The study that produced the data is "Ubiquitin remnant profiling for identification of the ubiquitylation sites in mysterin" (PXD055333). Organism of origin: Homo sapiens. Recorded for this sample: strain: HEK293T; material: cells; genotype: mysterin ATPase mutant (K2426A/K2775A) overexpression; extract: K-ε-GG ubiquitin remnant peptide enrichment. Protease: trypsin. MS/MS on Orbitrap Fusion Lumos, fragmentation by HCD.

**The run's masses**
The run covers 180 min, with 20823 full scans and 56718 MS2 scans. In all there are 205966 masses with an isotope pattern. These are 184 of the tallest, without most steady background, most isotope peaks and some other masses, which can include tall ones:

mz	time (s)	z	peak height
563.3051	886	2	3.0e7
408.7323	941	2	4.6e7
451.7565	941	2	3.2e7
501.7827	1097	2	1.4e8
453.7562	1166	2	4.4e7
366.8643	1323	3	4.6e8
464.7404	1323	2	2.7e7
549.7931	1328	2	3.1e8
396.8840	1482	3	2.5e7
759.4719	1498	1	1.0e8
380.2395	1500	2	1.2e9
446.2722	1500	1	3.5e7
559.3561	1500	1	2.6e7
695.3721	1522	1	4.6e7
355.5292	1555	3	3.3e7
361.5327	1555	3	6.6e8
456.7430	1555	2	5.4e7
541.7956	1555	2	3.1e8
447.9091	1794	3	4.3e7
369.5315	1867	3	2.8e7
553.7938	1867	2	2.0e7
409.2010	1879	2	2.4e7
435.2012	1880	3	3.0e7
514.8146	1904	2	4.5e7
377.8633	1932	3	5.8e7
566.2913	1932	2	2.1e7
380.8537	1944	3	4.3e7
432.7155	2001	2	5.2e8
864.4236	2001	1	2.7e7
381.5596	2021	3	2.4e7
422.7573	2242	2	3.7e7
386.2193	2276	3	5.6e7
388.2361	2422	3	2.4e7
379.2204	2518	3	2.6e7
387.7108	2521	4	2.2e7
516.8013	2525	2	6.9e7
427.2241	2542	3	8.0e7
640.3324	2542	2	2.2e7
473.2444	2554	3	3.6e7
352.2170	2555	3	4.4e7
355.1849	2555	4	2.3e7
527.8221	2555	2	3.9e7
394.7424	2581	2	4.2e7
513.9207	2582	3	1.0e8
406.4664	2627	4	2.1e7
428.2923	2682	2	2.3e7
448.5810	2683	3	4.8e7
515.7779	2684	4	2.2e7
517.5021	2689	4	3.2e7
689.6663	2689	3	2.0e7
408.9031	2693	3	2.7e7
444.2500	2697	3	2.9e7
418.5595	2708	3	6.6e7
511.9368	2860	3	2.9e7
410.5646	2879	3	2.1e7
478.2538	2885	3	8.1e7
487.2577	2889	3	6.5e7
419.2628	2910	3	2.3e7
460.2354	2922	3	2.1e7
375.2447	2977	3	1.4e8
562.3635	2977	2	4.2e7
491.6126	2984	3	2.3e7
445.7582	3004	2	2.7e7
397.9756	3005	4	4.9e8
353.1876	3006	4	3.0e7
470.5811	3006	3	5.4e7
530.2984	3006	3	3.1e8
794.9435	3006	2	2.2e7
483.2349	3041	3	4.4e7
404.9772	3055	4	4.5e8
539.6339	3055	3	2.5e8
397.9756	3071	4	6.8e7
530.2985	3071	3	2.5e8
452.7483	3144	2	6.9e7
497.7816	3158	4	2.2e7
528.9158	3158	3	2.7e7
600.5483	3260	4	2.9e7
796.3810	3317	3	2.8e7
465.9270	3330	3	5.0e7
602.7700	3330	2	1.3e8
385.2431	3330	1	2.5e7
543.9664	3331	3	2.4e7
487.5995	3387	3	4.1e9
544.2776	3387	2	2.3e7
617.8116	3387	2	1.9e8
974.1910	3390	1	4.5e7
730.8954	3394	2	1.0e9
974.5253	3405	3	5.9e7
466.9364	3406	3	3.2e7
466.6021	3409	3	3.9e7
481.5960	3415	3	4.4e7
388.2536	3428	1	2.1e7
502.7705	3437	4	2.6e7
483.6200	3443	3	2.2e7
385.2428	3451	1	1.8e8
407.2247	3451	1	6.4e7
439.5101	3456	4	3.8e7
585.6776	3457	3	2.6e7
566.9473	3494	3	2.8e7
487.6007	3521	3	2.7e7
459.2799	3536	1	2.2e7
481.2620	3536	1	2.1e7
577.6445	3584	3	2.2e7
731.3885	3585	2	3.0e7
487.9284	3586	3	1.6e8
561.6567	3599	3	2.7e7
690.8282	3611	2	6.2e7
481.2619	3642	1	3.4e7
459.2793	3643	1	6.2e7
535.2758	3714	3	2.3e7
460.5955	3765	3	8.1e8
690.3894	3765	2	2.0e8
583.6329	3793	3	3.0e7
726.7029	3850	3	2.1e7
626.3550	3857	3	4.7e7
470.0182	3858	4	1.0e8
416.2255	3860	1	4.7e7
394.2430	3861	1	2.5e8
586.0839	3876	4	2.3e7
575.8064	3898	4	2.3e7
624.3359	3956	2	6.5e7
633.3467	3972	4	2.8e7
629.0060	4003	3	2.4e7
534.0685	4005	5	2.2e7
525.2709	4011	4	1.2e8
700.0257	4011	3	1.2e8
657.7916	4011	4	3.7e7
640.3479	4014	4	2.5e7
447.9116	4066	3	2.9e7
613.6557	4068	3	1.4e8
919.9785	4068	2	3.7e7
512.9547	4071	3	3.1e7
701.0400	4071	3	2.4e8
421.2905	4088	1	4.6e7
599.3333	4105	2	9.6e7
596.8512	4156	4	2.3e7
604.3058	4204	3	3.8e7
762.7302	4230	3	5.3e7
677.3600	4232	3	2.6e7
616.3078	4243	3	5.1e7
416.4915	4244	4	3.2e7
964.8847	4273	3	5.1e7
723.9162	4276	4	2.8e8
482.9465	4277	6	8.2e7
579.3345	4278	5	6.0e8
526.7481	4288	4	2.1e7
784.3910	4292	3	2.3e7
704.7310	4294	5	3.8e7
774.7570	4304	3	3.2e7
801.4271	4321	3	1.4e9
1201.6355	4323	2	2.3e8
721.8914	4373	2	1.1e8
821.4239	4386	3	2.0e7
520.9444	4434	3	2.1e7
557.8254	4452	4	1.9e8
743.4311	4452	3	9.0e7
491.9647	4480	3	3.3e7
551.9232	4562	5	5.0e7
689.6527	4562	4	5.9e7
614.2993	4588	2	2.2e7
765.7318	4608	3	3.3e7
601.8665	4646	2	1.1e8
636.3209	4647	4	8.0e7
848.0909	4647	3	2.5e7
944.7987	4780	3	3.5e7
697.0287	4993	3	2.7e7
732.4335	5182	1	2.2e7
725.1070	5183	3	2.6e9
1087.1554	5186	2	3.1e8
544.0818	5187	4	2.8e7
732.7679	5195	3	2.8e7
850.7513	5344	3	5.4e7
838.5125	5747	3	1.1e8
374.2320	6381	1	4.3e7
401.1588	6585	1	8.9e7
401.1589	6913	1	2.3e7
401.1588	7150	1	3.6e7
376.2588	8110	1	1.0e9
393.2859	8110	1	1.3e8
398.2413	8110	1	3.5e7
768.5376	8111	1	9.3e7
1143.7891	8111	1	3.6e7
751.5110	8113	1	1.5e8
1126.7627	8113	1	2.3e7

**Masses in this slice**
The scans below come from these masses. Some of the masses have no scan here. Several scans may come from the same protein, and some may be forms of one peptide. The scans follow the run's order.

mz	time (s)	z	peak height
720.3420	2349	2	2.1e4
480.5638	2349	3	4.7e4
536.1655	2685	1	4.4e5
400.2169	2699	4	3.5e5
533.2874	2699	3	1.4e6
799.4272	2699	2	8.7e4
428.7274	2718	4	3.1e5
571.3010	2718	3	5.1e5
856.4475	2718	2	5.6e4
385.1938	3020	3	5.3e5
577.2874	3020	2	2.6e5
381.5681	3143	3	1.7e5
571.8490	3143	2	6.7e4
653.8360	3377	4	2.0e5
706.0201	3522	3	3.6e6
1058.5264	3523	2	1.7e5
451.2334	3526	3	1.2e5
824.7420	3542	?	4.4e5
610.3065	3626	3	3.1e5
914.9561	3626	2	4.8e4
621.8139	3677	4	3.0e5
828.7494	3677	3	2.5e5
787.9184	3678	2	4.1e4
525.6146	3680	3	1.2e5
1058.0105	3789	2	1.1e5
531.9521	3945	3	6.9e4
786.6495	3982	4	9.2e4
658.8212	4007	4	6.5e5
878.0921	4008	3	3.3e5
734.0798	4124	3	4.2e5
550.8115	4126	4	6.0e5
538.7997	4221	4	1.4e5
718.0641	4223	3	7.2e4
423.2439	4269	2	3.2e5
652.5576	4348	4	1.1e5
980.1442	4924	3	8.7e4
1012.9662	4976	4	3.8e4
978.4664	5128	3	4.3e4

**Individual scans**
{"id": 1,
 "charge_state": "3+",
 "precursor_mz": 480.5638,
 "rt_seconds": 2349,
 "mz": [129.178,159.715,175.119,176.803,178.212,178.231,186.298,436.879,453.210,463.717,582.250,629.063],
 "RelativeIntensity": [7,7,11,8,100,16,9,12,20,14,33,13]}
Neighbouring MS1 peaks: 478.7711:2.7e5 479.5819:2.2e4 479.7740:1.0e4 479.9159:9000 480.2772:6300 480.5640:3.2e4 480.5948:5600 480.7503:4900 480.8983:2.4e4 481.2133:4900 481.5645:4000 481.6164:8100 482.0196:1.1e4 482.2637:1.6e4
Putative IDs:
- QSEGLTK(+114.04)EYDR (90%)
Peak assignments:
175.119 → y1
453.210 → y3
582.250 → y4

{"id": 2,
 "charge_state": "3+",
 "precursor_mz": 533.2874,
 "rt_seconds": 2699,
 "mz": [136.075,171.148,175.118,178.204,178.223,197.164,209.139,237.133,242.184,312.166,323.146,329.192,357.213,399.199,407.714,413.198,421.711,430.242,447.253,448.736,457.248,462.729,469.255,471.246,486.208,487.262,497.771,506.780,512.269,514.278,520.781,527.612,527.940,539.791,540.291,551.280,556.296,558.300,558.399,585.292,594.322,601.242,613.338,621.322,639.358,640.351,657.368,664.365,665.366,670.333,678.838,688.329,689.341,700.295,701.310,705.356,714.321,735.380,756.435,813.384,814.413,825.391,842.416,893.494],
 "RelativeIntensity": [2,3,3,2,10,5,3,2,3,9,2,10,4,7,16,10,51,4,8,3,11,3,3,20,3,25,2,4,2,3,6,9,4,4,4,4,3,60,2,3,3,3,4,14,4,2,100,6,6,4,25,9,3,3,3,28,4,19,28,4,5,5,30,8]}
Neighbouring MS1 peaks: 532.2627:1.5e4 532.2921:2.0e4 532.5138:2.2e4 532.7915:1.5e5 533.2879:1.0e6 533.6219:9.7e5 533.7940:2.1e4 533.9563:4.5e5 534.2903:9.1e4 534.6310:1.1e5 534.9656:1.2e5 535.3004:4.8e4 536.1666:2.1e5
Putative IDs:
- KLDYGQHVVAGTPGR (99%)
Peak assignments:
136.075 → imm. Y
175.118 → y1
209.139 → internal HV-CO
237.133 → internal HV
242.184 → b2
312.166 → y3-NH3
323.146 → internal GQH
329.192 → y3
357.213 → b3
413.198 → b7-NH3(2+)
421.711 → b7(2+)
430.242 → y4
447.253 → y9(2+)
462.729 → b8-NH3(2+)
469.255 → y5-H2O
471.246 → b8(2+)
486.208 → internal YGQH
487.262 → y5
512.269 → b9-NH3(2+)
520.781 → b9(2+)
527.612 → precursor-NH3(3+)
539.791 → y11(2+)
540.291 → y6-H2O
556.296 → b10(2+)
558.300 → y6
621.322 → y12(2+)
639.358 → y7-H2O
657.368 → y7
678.838 → y13(2+)
688.329 → b6-NH3
705.356 → b6
735.380 → y14(2+)
756.435 → y8
825.391 → b7-NH3
842.416 → b7
893.494 → y9

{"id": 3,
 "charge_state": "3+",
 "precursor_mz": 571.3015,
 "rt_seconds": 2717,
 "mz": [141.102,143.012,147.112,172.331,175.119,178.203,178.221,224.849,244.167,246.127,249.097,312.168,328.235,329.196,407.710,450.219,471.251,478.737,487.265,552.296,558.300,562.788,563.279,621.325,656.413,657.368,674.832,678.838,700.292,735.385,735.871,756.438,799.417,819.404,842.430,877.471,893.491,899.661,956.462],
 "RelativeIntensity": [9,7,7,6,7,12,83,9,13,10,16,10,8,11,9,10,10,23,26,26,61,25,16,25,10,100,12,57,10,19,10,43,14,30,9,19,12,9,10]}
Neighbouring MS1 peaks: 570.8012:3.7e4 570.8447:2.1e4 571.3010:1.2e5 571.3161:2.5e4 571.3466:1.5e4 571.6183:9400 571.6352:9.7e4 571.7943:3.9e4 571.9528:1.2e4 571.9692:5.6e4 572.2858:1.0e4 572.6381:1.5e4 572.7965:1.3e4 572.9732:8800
Against scan 2, the neutral mass is about 114.04 Da heavier. Shared peaks include that scan's y5, y6, y7, y8, y9, y12(2+), y13(2+) and y14(2+). Shifted by that mass, divided by the ion's charge: that scan's b3 to 471.251, b6 to 819.404, b7 to 956.462, b7(2+) to 478.737.
Putative IDs:
- K(+114.04)LDYGQHVVAGTPGR (99%)
Peak assignments:
175.119 → y1
312.168 → y3-NH3
328.235 → a2
329.196 → y3
471.251 → b3
478.737 → b7(2+)
487.265 → y5
558.300 → y6
621.325 → y12(2+)
657.368 → y7
678.838 → y13(2+)
735.385 → y14(2+)
756.438 → y8
819.404 → b6
893.491 → y9
956.462 → b7

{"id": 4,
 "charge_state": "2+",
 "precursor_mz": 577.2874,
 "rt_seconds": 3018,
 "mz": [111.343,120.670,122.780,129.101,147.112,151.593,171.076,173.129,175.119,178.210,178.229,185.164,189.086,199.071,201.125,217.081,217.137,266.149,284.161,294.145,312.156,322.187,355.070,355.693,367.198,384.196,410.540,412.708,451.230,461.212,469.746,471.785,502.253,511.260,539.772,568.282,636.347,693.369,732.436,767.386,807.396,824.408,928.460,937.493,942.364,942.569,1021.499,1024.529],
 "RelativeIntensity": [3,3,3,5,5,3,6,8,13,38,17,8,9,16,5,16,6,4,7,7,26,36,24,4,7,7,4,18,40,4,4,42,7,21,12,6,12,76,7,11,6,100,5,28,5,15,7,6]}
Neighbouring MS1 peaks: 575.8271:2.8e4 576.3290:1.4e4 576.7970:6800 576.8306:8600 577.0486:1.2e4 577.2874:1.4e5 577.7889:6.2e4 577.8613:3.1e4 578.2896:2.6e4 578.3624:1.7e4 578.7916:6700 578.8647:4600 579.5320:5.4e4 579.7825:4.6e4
Putative IDs:
- ESIMK(+114.04)EFR (99%)
Peak assignments:
173.129 → internal SI-CO
175.119 → y1
189.086 → a2
199.071 → b2-H2O
201.125 → internal SI
217.081 → b2
312.156 → b3-H2O
322.187 → y2
412.708 → y5(2+)
451.230 → y3
461.212 → b4
568.282 → precursor-H2O(2+)
693.369 → y4
824.408 → y5
937.493 → y6
1024.529 → y7

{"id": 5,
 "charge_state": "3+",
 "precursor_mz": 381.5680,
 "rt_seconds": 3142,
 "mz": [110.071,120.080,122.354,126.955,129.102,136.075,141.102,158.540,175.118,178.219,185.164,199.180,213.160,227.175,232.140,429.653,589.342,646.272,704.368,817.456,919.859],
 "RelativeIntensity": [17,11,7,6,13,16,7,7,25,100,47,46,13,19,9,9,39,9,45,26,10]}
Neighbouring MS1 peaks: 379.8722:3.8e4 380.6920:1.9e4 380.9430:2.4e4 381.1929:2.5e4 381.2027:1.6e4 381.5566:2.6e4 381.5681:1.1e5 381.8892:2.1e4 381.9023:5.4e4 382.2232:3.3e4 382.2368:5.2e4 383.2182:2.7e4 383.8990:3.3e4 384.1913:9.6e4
Putative IDs:
- LLVLDATK(+114.04)R (99%)
Peak assignments:
175.118 → y1
185.164 → internal LV-CO
199.180 → a2
213.160 → internal LV
227.175 → b2
589.342 → y4
704.368 → y5
817.456 → y6

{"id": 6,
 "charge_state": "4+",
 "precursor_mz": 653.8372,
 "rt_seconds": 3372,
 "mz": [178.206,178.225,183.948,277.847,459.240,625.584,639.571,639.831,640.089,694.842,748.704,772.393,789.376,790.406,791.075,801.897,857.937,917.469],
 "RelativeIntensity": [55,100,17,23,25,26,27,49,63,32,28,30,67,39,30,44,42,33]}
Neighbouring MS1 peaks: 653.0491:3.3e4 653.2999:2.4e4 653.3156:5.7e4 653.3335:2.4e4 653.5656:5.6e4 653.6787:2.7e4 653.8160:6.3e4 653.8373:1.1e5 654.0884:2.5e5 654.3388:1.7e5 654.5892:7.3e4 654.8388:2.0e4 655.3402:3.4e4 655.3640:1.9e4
Putative IDs:
- K(+114.04)GAAVDGGKLDVGNAEVKLEEENR (30%)
- KGAAVDGGK(+114.04)LDVGNAEVKLEEENR (30%)
Localization is not certain.
Peak assignments, assuming the first:
459.240 → y7(2+)
789.376 → y6
857.937 → y15(2+)
917.469 → y7

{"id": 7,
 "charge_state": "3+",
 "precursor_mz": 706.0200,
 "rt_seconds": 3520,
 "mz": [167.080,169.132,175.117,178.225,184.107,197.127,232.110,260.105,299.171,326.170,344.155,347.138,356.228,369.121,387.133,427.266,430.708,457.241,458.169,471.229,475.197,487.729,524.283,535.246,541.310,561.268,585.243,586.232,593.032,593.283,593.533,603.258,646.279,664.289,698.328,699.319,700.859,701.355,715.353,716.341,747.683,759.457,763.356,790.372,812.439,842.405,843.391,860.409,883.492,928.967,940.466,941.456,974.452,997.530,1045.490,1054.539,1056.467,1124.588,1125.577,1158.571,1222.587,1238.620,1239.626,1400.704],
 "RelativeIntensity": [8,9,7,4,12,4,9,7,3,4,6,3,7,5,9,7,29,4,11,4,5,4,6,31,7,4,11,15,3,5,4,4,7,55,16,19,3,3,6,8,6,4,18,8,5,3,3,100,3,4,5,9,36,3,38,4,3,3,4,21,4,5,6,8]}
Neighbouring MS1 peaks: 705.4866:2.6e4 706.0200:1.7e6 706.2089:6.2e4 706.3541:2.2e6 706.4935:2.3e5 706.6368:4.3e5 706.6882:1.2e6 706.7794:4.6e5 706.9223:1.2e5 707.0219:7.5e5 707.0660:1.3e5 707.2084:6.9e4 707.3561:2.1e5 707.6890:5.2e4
Putative IDs:
- QMSGAQIK(+114.04)IANPVEGSTDR (99%)
Peak assignments:
169.132 → internal PV-CO
175.117 → y1
197.127 → internal PV
232.110 → a2
260.105 → b2
299.171 → internal IAN
326.170 → internal PVE
344.155 → internal SGAQ
347.138 → b3
356.228 → internal IK(+114.04)
387.133 → b4-NH3
427.266 → internal K(+114.04)IA
430.708 → y8(2+)
458.169 → b5-NH3
471.229 → b8-NH3(2+)
475.197 → b5
487.729 → y9(2+)
535.246 → y5
541.310 → internal K(+114.04)IAN
585.243 → b6-H2O
586.232 → b6-NH3
603.258 → b6
646.279 → y6-H2O
664.289 → y6
698.328 → b7-H2O
700.859 → y12(2+)
701.355 → y12(2+)+i
716.341 → b7
763.356 → y7
842.405 → y8-H2O
860.409 → y8
928.967 → y17(2+)
940.466 → b8-H2O
941.456 → b8-NH3
974.452 → y9
1045.490 → y10
1054.539 → b9-NH3
1124.588 → b10-H2O
1125.577 → b10-NH3
1158.571 → y11
1238.620 → b11-H2O
1239.626 → b11-H2O+i
1400.704 → y12

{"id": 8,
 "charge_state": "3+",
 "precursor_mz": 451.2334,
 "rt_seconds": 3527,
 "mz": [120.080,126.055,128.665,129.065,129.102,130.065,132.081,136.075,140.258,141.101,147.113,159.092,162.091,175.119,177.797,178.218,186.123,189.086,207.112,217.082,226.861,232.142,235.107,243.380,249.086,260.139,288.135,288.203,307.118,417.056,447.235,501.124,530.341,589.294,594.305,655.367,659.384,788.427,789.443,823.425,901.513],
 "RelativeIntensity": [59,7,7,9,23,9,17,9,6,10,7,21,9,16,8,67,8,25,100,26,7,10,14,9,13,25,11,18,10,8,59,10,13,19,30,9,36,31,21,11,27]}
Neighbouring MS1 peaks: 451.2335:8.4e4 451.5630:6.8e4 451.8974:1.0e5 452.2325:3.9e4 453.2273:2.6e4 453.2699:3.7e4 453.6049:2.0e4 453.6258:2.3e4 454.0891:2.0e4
Putative IDs:
- SFSELEEK(+114.04)IR (99%)
Peak assignments:
120.080 → imm. F
175.119 → y1
207.112 → a2
235.107 → b2
288.203 → y2
530.341 → y3
589.294 → b9(2+)
659.384 → y4
788.427 → y5
901.513 → y6

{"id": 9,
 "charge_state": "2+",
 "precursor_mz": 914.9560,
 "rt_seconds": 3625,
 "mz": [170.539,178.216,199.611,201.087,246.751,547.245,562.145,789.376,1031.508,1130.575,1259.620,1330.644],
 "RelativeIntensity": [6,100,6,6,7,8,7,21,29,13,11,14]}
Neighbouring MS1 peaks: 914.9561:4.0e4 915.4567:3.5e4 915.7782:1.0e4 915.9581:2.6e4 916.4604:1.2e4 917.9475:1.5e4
Putative IDs:
- LDVGNAEVK(+114.04)LEEENR (90%)
Peak assignments:
201.087 → internal AE
547.245 → y4
789.376 → y6
1031.508 → y7
1130.575 → y8
1259.620 → y9
1330.644 → y10

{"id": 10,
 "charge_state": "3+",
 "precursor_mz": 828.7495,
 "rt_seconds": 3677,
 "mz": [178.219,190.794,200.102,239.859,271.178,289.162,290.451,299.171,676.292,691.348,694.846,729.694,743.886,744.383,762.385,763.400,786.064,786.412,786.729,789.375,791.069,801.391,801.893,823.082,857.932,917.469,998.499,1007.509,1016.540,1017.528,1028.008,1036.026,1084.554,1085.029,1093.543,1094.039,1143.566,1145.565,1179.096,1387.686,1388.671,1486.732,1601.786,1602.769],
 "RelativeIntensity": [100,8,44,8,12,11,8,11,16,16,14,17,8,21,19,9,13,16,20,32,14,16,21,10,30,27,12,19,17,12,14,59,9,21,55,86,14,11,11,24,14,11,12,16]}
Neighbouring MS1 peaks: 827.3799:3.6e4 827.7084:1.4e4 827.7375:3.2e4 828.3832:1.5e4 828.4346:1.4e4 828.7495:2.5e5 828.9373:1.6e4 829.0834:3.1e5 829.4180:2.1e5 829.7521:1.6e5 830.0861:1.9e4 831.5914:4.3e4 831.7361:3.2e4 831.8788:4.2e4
Putative IDs:
- GAAVDGGK(+114.04)LDVGNAEVKLEEENR (99%)
Peak assignments:
200.102 → b3
271.178 → a4
289.162 → y2
299.171 → b4
676.292 → y5
743.886 → y13(2+)
762.385 → y20(3+)
786.064 → y21(3+)
789.375 → y6
801.391 → y14(2+)
801.893 → y14(2+)+i
823.082 → precursor-NH3(3+)
857.932 → y15(2+)
917.469 → y7
998.499 → b10
1007.509 → y17(2+)
1016.540 → y8
1036.026 → y18(2+)
1084.554 → y19-H2O(2+)
1085.029 → y19-NH3(2+)
1093.543 → y19(2+)
1094.039 → y19(2+)+i
1145.565 → y9
1387.686 → y12
1486.732 → y13
1601.786 → y14

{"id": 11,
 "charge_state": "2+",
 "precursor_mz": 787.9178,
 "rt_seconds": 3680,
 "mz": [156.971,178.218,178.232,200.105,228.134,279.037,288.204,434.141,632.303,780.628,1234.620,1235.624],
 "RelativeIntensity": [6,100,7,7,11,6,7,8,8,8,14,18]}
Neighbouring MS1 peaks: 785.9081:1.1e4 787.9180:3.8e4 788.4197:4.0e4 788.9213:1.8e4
Putative IDs:
- GVAINFVK(+114.04)NDDIR (90%)
Peak assignments:
228.134 → b3
288.204 → y2
632.303 → y5
1234.620 → y9
1235.624 → y9+i

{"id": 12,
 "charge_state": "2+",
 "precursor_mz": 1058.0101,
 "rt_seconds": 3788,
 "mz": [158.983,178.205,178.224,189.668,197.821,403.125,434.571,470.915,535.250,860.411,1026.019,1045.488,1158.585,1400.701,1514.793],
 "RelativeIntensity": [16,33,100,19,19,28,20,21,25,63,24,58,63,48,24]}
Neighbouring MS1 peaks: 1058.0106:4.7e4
Relative to scan 7, this peptide measures about 1.03 Da lighter. The peaks in common include that scan's y5, y8, y10, y11 and y12.
Putative IDs:
- (-17.03)-QM(+15.99)SGAQIK(+114.04)IANPVEGSTDR (90%)
Peak assignments:
403.125 → b4
535.250 → y5
860.411 → y8
1045.488 → y10
1158.585 → y11
1400.701 → y12

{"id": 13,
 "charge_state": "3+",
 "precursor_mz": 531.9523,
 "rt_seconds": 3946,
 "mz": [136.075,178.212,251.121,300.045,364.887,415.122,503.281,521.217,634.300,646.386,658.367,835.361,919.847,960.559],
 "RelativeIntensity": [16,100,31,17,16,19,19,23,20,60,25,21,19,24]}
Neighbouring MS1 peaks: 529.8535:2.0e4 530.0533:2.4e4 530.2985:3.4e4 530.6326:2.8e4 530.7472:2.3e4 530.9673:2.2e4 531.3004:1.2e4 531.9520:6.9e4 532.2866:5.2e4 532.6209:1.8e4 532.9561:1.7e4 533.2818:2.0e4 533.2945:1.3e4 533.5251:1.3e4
Putative IDs:
- MFQNISNIIK(+114.04)SGK (80%)
- MFQNISNIIKSGK(+114.04) (10%)
Localization is not certain.
Peak assignments, assuming the first:
251.121 → a2
521.217 → b4
634.300 → b5
646.386 → y5
658.367 → y11(2+)

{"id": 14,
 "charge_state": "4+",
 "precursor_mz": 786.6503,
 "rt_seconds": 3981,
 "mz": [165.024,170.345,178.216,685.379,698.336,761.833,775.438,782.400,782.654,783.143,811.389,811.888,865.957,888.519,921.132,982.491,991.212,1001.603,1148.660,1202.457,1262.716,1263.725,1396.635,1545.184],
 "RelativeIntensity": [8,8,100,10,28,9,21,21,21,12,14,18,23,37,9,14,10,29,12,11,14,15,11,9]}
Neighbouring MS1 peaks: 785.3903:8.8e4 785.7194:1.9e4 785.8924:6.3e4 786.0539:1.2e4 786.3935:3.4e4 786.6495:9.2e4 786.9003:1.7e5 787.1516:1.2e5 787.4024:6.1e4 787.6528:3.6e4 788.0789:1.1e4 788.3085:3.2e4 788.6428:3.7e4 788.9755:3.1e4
Putative IDs:
- QAALK(+114.04)SHYADVDPENQNFLLESNLGKK (60%)
Peak assignments:
698.336 → b12-H2O(2+)
775.438 → y7
782.400 → precursor-NH3(4+)
782.654 → precursor-NH3(4+)+i
811.389 → b14-H2O(2+)
811.888 → b14-NH3(2+)
865.957 → y15(2+)
888.519 → y8
1001.603 → y9
1148.660 → y10
1262.716 → y11
1263.725 → y11+i
1396.635 → b12-NH3

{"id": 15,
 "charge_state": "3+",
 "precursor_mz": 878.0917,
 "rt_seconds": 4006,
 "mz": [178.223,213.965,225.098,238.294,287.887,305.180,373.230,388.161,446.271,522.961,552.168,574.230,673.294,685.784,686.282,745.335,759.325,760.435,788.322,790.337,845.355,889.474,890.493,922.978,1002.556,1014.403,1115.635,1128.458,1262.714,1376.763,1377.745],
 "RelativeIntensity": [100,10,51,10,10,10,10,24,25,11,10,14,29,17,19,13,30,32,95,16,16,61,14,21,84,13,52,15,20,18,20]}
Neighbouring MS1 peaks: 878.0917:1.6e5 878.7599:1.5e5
Putative IDs:
- SHYADVDPENQNFLLESNLGK(+114.04)K (99%)
Peak assignments:
225.098 → b2
388.161 → b3
446.271 → y3
574.230 → b5
673.294 → b6
685.784 → b12(2+)
686.282 → b12(2+)+i
759.325 → b13(2+)
760.435 → y6
788.322 → b7
889.474 → y7
922.978 → y15(2+)
1002.556 → y8
1115.635 → y9
1128.458 → b10
1262.714 → y10
1376.763 → y11

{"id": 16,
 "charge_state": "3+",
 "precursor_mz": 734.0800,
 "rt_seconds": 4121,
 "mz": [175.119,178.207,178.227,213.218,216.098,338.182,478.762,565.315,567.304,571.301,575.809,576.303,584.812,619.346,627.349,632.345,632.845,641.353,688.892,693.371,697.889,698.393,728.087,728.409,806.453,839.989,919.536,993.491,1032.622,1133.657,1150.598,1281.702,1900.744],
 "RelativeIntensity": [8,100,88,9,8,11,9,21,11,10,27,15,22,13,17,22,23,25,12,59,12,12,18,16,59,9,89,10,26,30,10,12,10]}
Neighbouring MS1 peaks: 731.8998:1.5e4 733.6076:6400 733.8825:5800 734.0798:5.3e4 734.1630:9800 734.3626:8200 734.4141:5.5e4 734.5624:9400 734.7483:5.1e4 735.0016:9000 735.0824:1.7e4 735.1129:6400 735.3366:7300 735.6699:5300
Putative IDs:
- LPAELGPQLLHKIIDGIC(+57.02)GR (60%)
Peak assignments:
175.119 → y1
575.809 → y10-H2O(2+)
576.303 → y10-NH3(2+)
584.812 → y10(2+)
632.345 → y11-H2O(2+)
632.845 → y11-NH3(2+)
641.353 → y11(2+)
688.892 → y12-H2O(2+)
697.889 → y12(2+)
698.393 → y12(2+)+i
728.087 → precursor-H2O(3+)
728.409 → precursor-NH3(3+)
806.453 → b8
839.989 → b16-NH3(2+)
919.536 → b9
1032.622 → b10
1150.598 → y10-H2O
1281.702 → y11

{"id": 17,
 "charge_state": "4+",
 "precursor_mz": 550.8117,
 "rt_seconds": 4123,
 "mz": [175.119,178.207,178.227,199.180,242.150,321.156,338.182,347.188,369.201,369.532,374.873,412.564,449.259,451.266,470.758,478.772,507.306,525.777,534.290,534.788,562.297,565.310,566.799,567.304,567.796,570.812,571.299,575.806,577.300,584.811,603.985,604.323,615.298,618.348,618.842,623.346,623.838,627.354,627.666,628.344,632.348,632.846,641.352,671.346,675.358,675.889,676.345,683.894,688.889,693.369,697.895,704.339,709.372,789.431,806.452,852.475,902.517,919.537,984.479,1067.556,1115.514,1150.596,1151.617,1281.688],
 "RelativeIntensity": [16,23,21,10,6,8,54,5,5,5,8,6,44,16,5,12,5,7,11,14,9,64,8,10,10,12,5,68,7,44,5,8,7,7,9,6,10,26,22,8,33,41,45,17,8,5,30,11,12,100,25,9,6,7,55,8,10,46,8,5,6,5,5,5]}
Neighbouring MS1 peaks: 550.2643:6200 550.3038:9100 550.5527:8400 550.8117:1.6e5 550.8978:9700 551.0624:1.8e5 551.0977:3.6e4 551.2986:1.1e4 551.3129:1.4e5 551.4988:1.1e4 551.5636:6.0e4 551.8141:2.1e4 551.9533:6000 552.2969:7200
Putative IDs:
- LPAELGPQLLHKIIDGIC(+57.02)GR (60%)
Peak assignments:
175.119 → y1
575.806 → y10-H2O(2+)
584.811 → y10(2+)
632.348 → y11-H2O(2+)
632.846 → y11-NH3(2+)
641.352 → y11(2+)
688.889 → y12-H2O(2+)
697.895 → y12(2+)
806.452 → b8
919.537 → b9
1150.596 → y10-H2O
1151.617 → y10-NH3
1281.688 → y11

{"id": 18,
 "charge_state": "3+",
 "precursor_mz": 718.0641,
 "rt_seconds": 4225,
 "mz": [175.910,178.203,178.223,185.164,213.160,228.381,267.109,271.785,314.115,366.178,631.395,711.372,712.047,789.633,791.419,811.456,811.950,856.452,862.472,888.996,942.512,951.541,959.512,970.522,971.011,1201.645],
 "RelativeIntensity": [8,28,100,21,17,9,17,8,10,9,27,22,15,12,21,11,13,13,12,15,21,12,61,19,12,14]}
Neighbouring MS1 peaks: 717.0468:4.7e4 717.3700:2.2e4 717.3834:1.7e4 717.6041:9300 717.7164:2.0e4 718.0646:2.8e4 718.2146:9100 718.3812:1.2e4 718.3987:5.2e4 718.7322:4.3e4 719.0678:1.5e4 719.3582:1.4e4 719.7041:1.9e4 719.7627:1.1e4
Putative IDs:
- IVVEHIIM(+15.99)K(+114.04)PAC(+57.02)PLFVR (90%)
Peak assignments:
185.164 → a2
213.160 → b2
267.109 → internal EH
366.178 → internal VEH
631.395 → y5
712.047 → precursor-H2O(3+)
791.419 → y6
856.452 → y13(2+)
862.472 → y7
951.541 → b8
959.512 → y8
970.522 → y15(2+)
1201.645 → y9

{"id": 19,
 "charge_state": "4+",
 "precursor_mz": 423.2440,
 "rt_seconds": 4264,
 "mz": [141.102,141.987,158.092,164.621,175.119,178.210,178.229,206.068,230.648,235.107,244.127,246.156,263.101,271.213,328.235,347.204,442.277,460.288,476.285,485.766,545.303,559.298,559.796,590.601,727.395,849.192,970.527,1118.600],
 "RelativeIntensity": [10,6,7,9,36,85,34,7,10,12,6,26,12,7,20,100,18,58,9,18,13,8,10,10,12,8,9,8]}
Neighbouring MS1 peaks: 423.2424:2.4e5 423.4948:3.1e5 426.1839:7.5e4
Putative IDs:
- K(+114.04)IEEIKDFLLTAR (65%)
- KIEEIK(+114.04)DFLLTAR (35%)
Localization is not certain.
Peak assignments, assuming the first:
158.092 → y1-NH3
175.119 → y1
230.648 → y4(2+)
235.107 → internal DF-CO
244.127 → internal KD
246.156 → y2
263.101 → internal DF
328.235 → a2
347.204 → y3
442.277 → y4-H2O
460.288 → y4
485.766 → b7(2+)
559.298 → b8(2+)
559.796 → b8(2+)+i
727.395 → b5
970.527 → b7

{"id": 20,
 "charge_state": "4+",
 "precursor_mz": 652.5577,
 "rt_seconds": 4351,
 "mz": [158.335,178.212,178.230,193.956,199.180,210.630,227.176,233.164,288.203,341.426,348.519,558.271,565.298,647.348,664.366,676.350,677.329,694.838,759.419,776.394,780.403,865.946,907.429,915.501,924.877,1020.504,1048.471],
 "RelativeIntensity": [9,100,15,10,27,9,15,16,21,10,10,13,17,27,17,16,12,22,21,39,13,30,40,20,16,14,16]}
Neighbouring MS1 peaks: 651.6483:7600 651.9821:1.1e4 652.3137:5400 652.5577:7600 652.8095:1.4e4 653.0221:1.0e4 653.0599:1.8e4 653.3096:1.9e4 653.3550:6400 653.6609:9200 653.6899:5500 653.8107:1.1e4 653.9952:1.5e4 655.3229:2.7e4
Putative IDs:
- ATQLEQMKEDYSYIMETK(+114.04)ER (60%)
Peak assignments:
647.348 → y4
776.394 → y5
907.429 → y6
1020.504 → y7

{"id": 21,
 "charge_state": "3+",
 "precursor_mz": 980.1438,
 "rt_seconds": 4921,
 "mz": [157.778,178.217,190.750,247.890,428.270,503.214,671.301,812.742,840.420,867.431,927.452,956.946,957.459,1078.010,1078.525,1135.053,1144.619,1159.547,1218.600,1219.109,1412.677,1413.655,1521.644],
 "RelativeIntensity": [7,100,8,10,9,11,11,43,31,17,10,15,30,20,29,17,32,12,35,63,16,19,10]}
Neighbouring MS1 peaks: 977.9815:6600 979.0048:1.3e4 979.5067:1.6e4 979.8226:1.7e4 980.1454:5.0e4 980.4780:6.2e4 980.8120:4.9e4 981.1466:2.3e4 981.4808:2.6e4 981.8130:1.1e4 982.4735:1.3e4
Putative IDs:
- (-17.03)-QDLYPALK(+114.04)GVNTVFHC(+57.02)ASPPPSSNNK (60%)
Peak assignments:
503.214 → b4
671.301 → b6
840.420 → y8
927.452 → y9
956.946 → y18(2+)
1078.010 → y19(2+)
1218.600 → y22(2+)
1219.109 → y22(2+)+i

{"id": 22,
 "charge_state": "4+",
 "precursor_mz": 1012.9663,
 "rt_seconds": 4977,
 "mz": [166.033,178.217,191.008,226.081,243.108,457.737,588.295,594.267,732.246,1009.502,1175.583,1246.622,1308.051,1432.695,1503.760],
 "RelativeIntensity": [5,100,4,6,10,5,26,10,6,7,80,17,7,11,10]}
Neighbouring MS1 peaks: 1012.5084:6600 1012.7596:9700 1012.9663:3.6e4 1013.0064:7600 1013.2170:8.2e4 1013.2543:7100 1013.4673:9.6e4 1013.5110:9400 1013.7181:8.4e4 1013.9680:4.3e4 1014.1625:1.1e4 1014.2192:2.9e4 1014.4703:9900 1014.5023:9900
Putative IDs:
- NQDDFEC(+57.02)VTTLEGHENEVK(+114.04)SVAWAPSGNLLATC(+57.02)SR (60%)
Peak assignments:
226.081 → b2-NH3
243.108 → b2
588.295 → y11(2+)
594.267 → y5
732.246 → b6-NH3
1175.583 → y11
1246.622 → y12
1432.695 → y13

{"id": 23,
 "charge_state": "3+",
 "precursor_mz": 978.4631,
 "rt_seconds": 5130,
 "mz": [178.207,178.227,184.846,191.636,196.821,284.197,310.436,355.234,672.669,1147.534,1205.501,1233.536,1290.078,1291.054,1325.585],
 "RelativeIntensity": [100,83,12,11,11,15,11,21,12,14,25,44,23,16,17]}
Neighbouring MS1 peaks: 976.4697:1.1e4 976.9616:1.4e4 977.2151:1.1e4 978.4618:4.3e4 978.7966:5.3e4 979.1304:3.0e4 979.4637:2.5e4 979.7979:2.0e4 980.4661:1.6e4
Putative IDs:
- GLLALGDYMNVQC(+57.02)HAC(+57.02)IGGTNVGEDIR (60%)
Peak assignments:
284.197 → b3
355.234 → b4
1233.536 → y22(2+)
1290.078 → y23(2+)
1325.585 → y24(2+)

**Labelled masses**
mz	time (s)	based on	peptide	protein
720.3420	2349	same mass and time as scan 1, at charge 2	QSEGLTK(+114.04)EYDR	BCAP31
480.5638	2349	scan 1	QSEGLTK(+114.04)EYDR	BCAP31
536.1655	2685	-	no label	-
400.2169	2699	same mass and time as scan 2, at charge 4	KLDYGQHVVAGTPGR	EIF4A3
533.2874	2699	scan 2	KLDYGQHVVAGTPGR	EIF4A3
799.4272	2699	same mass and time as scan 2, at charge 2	KLDYGQHVVAGTPGR	EIF4A3
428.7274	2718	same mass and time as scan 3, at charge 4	K(+114.04)LDYGQHVVAGTPGR	EIF4A3
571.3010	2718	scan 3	K(+114.04)LDYGQHVVAGTPGR	EIF4A3
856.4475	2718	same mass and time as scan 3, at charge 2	K(+114.04)LDYGQHVVAGTPGR	EIF4A3
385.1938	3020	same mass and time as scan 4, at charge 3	ESIMK(+114.04)EFR	EIF4A3
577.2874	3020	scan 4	ESIMK(+114.04)EFR	EIF4A3
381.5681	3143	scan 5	LLVLDATK(+114.04)R	PDPK1 (or a close relative)
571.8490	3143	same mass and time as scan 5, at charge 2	LLVLDATK(+114.04)R	PDPK1 (or a close relative)
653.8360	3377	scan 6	K(+114.04)GAAVDGGKLDVGNAEVKLEEENR (only a guess)	BCAP31, if the peptide is right
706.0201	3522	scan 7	QMSGAQIK(+114.04)IANPVEGSTDR	PCBP2
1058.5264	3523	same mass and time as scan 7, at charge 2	QMSGAQIK(+114.04)IANPVEGSTDR	PCBP2
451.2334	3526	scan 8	SFSELEEK(+114.04)IR	ULK3
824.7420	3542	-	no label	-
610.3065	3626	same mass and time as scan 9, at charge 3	LDVGNAEVK(+114.04)LEEENR	BCAP31
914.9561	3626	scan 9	LDVGNAEVK(+114.04)LEEENR	BCAP31
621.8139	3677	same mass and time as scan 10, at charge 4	GAAVDGGK(+114.04)LDVGNAEVKLEEENR	BCAP31
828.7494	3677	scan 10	GAAVDGGK(+114.04)LDVGNAEVKLEEENR	BCAP31
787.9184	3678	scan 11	GVAINFVK(+114.04)NDDIR	EIF4A3
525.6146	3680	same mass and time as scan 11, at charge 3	GVAINFVK(+114.04)NDDIR	EIF4A3
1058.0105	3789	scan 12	(-17.03)-QM(+15.99)SGAQIK(+114.04)IANPVEGSTDR	PCBP2
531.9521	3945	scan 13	MFQNISNIIK(+114.04)SGK (site uncertain)	GPRASP2
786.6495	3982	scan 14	QAALK(+114.04)SHYADVDPENQNFLLESNLGKK (uncertain)	SLC38A2, if the peptide is right
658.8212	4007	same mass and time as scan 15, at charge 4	SHYADVDPENQNFLLESNLGK(+114.04)K	SLC38A2
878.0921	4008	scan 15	SHYADVDPENQNFLLESNLGK(+114.04)K	SLC38A2
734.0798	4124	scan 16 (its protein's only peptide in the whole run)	LPAELGPQLLHKIIDGIC(+57.02)GR (uncertain)	COMMD8, if the peptide is right (rests on one peptide)
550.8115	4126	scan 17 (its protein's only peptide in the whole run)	LPAELGPQLLHKIIDGIC(+57.02)GR (uncertain)	COMMD8, if the peptide is right (rests on one peptide)
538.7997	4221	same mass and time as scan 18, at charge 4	IVVEHIIM(+15.99)K(+114.04)PAC(+57.02)PLFVR	TMEM33
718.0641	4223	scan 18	IVVEHIIM(+15.99)K(+114.04)PAC(+57.02)PLFVR	TMEM33
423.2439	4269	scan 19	K(+114.04)IEEIKDFLLTAR (site uncertain)	RPL38
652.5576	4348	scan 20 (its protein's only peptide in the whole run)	ATQLEQMKEDYSYIMETK(+114.04)ER (uncertain)	SMC6, if the peptide is right (rests on one peptide)
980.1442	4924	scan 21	(-17.03)-QDLYPALK(+114.04)GVNTVFHC(+57.02)ASPPPSSNNK (uncertain)	NSDHL, if the peptide is right
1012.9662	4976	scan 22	NQDDFEC(+57.02)VTTLEGHENEVK(+114.04)SVAWAPSGNLLATC(+57.02)SR (uncertain)	CIAO1, if the peptide is right
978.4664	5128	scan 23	GLLALGDYMNVQC(+57.02)HAC(+57.02)IGGTNVGEDIR (uncertain)	EIF4A3, if the peptide is right

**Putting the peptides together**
- Scans 1, 9 and 10: 3 peptides of B-cell receptor-associated protein 31 (BCAP31, P51572). These scans cover residues 160-182 and 215-225 of its 246 residues. Scan 6 may belong here too.
- Scans 2, 3, 4 and 11: 3 peptides of Eukaryotic initiation factor 4A-III (EIF4A3, P38919). These scans cover residues 152-166, 317-324 and 375-387 of its 411 residues. Scan 23 may belong here too.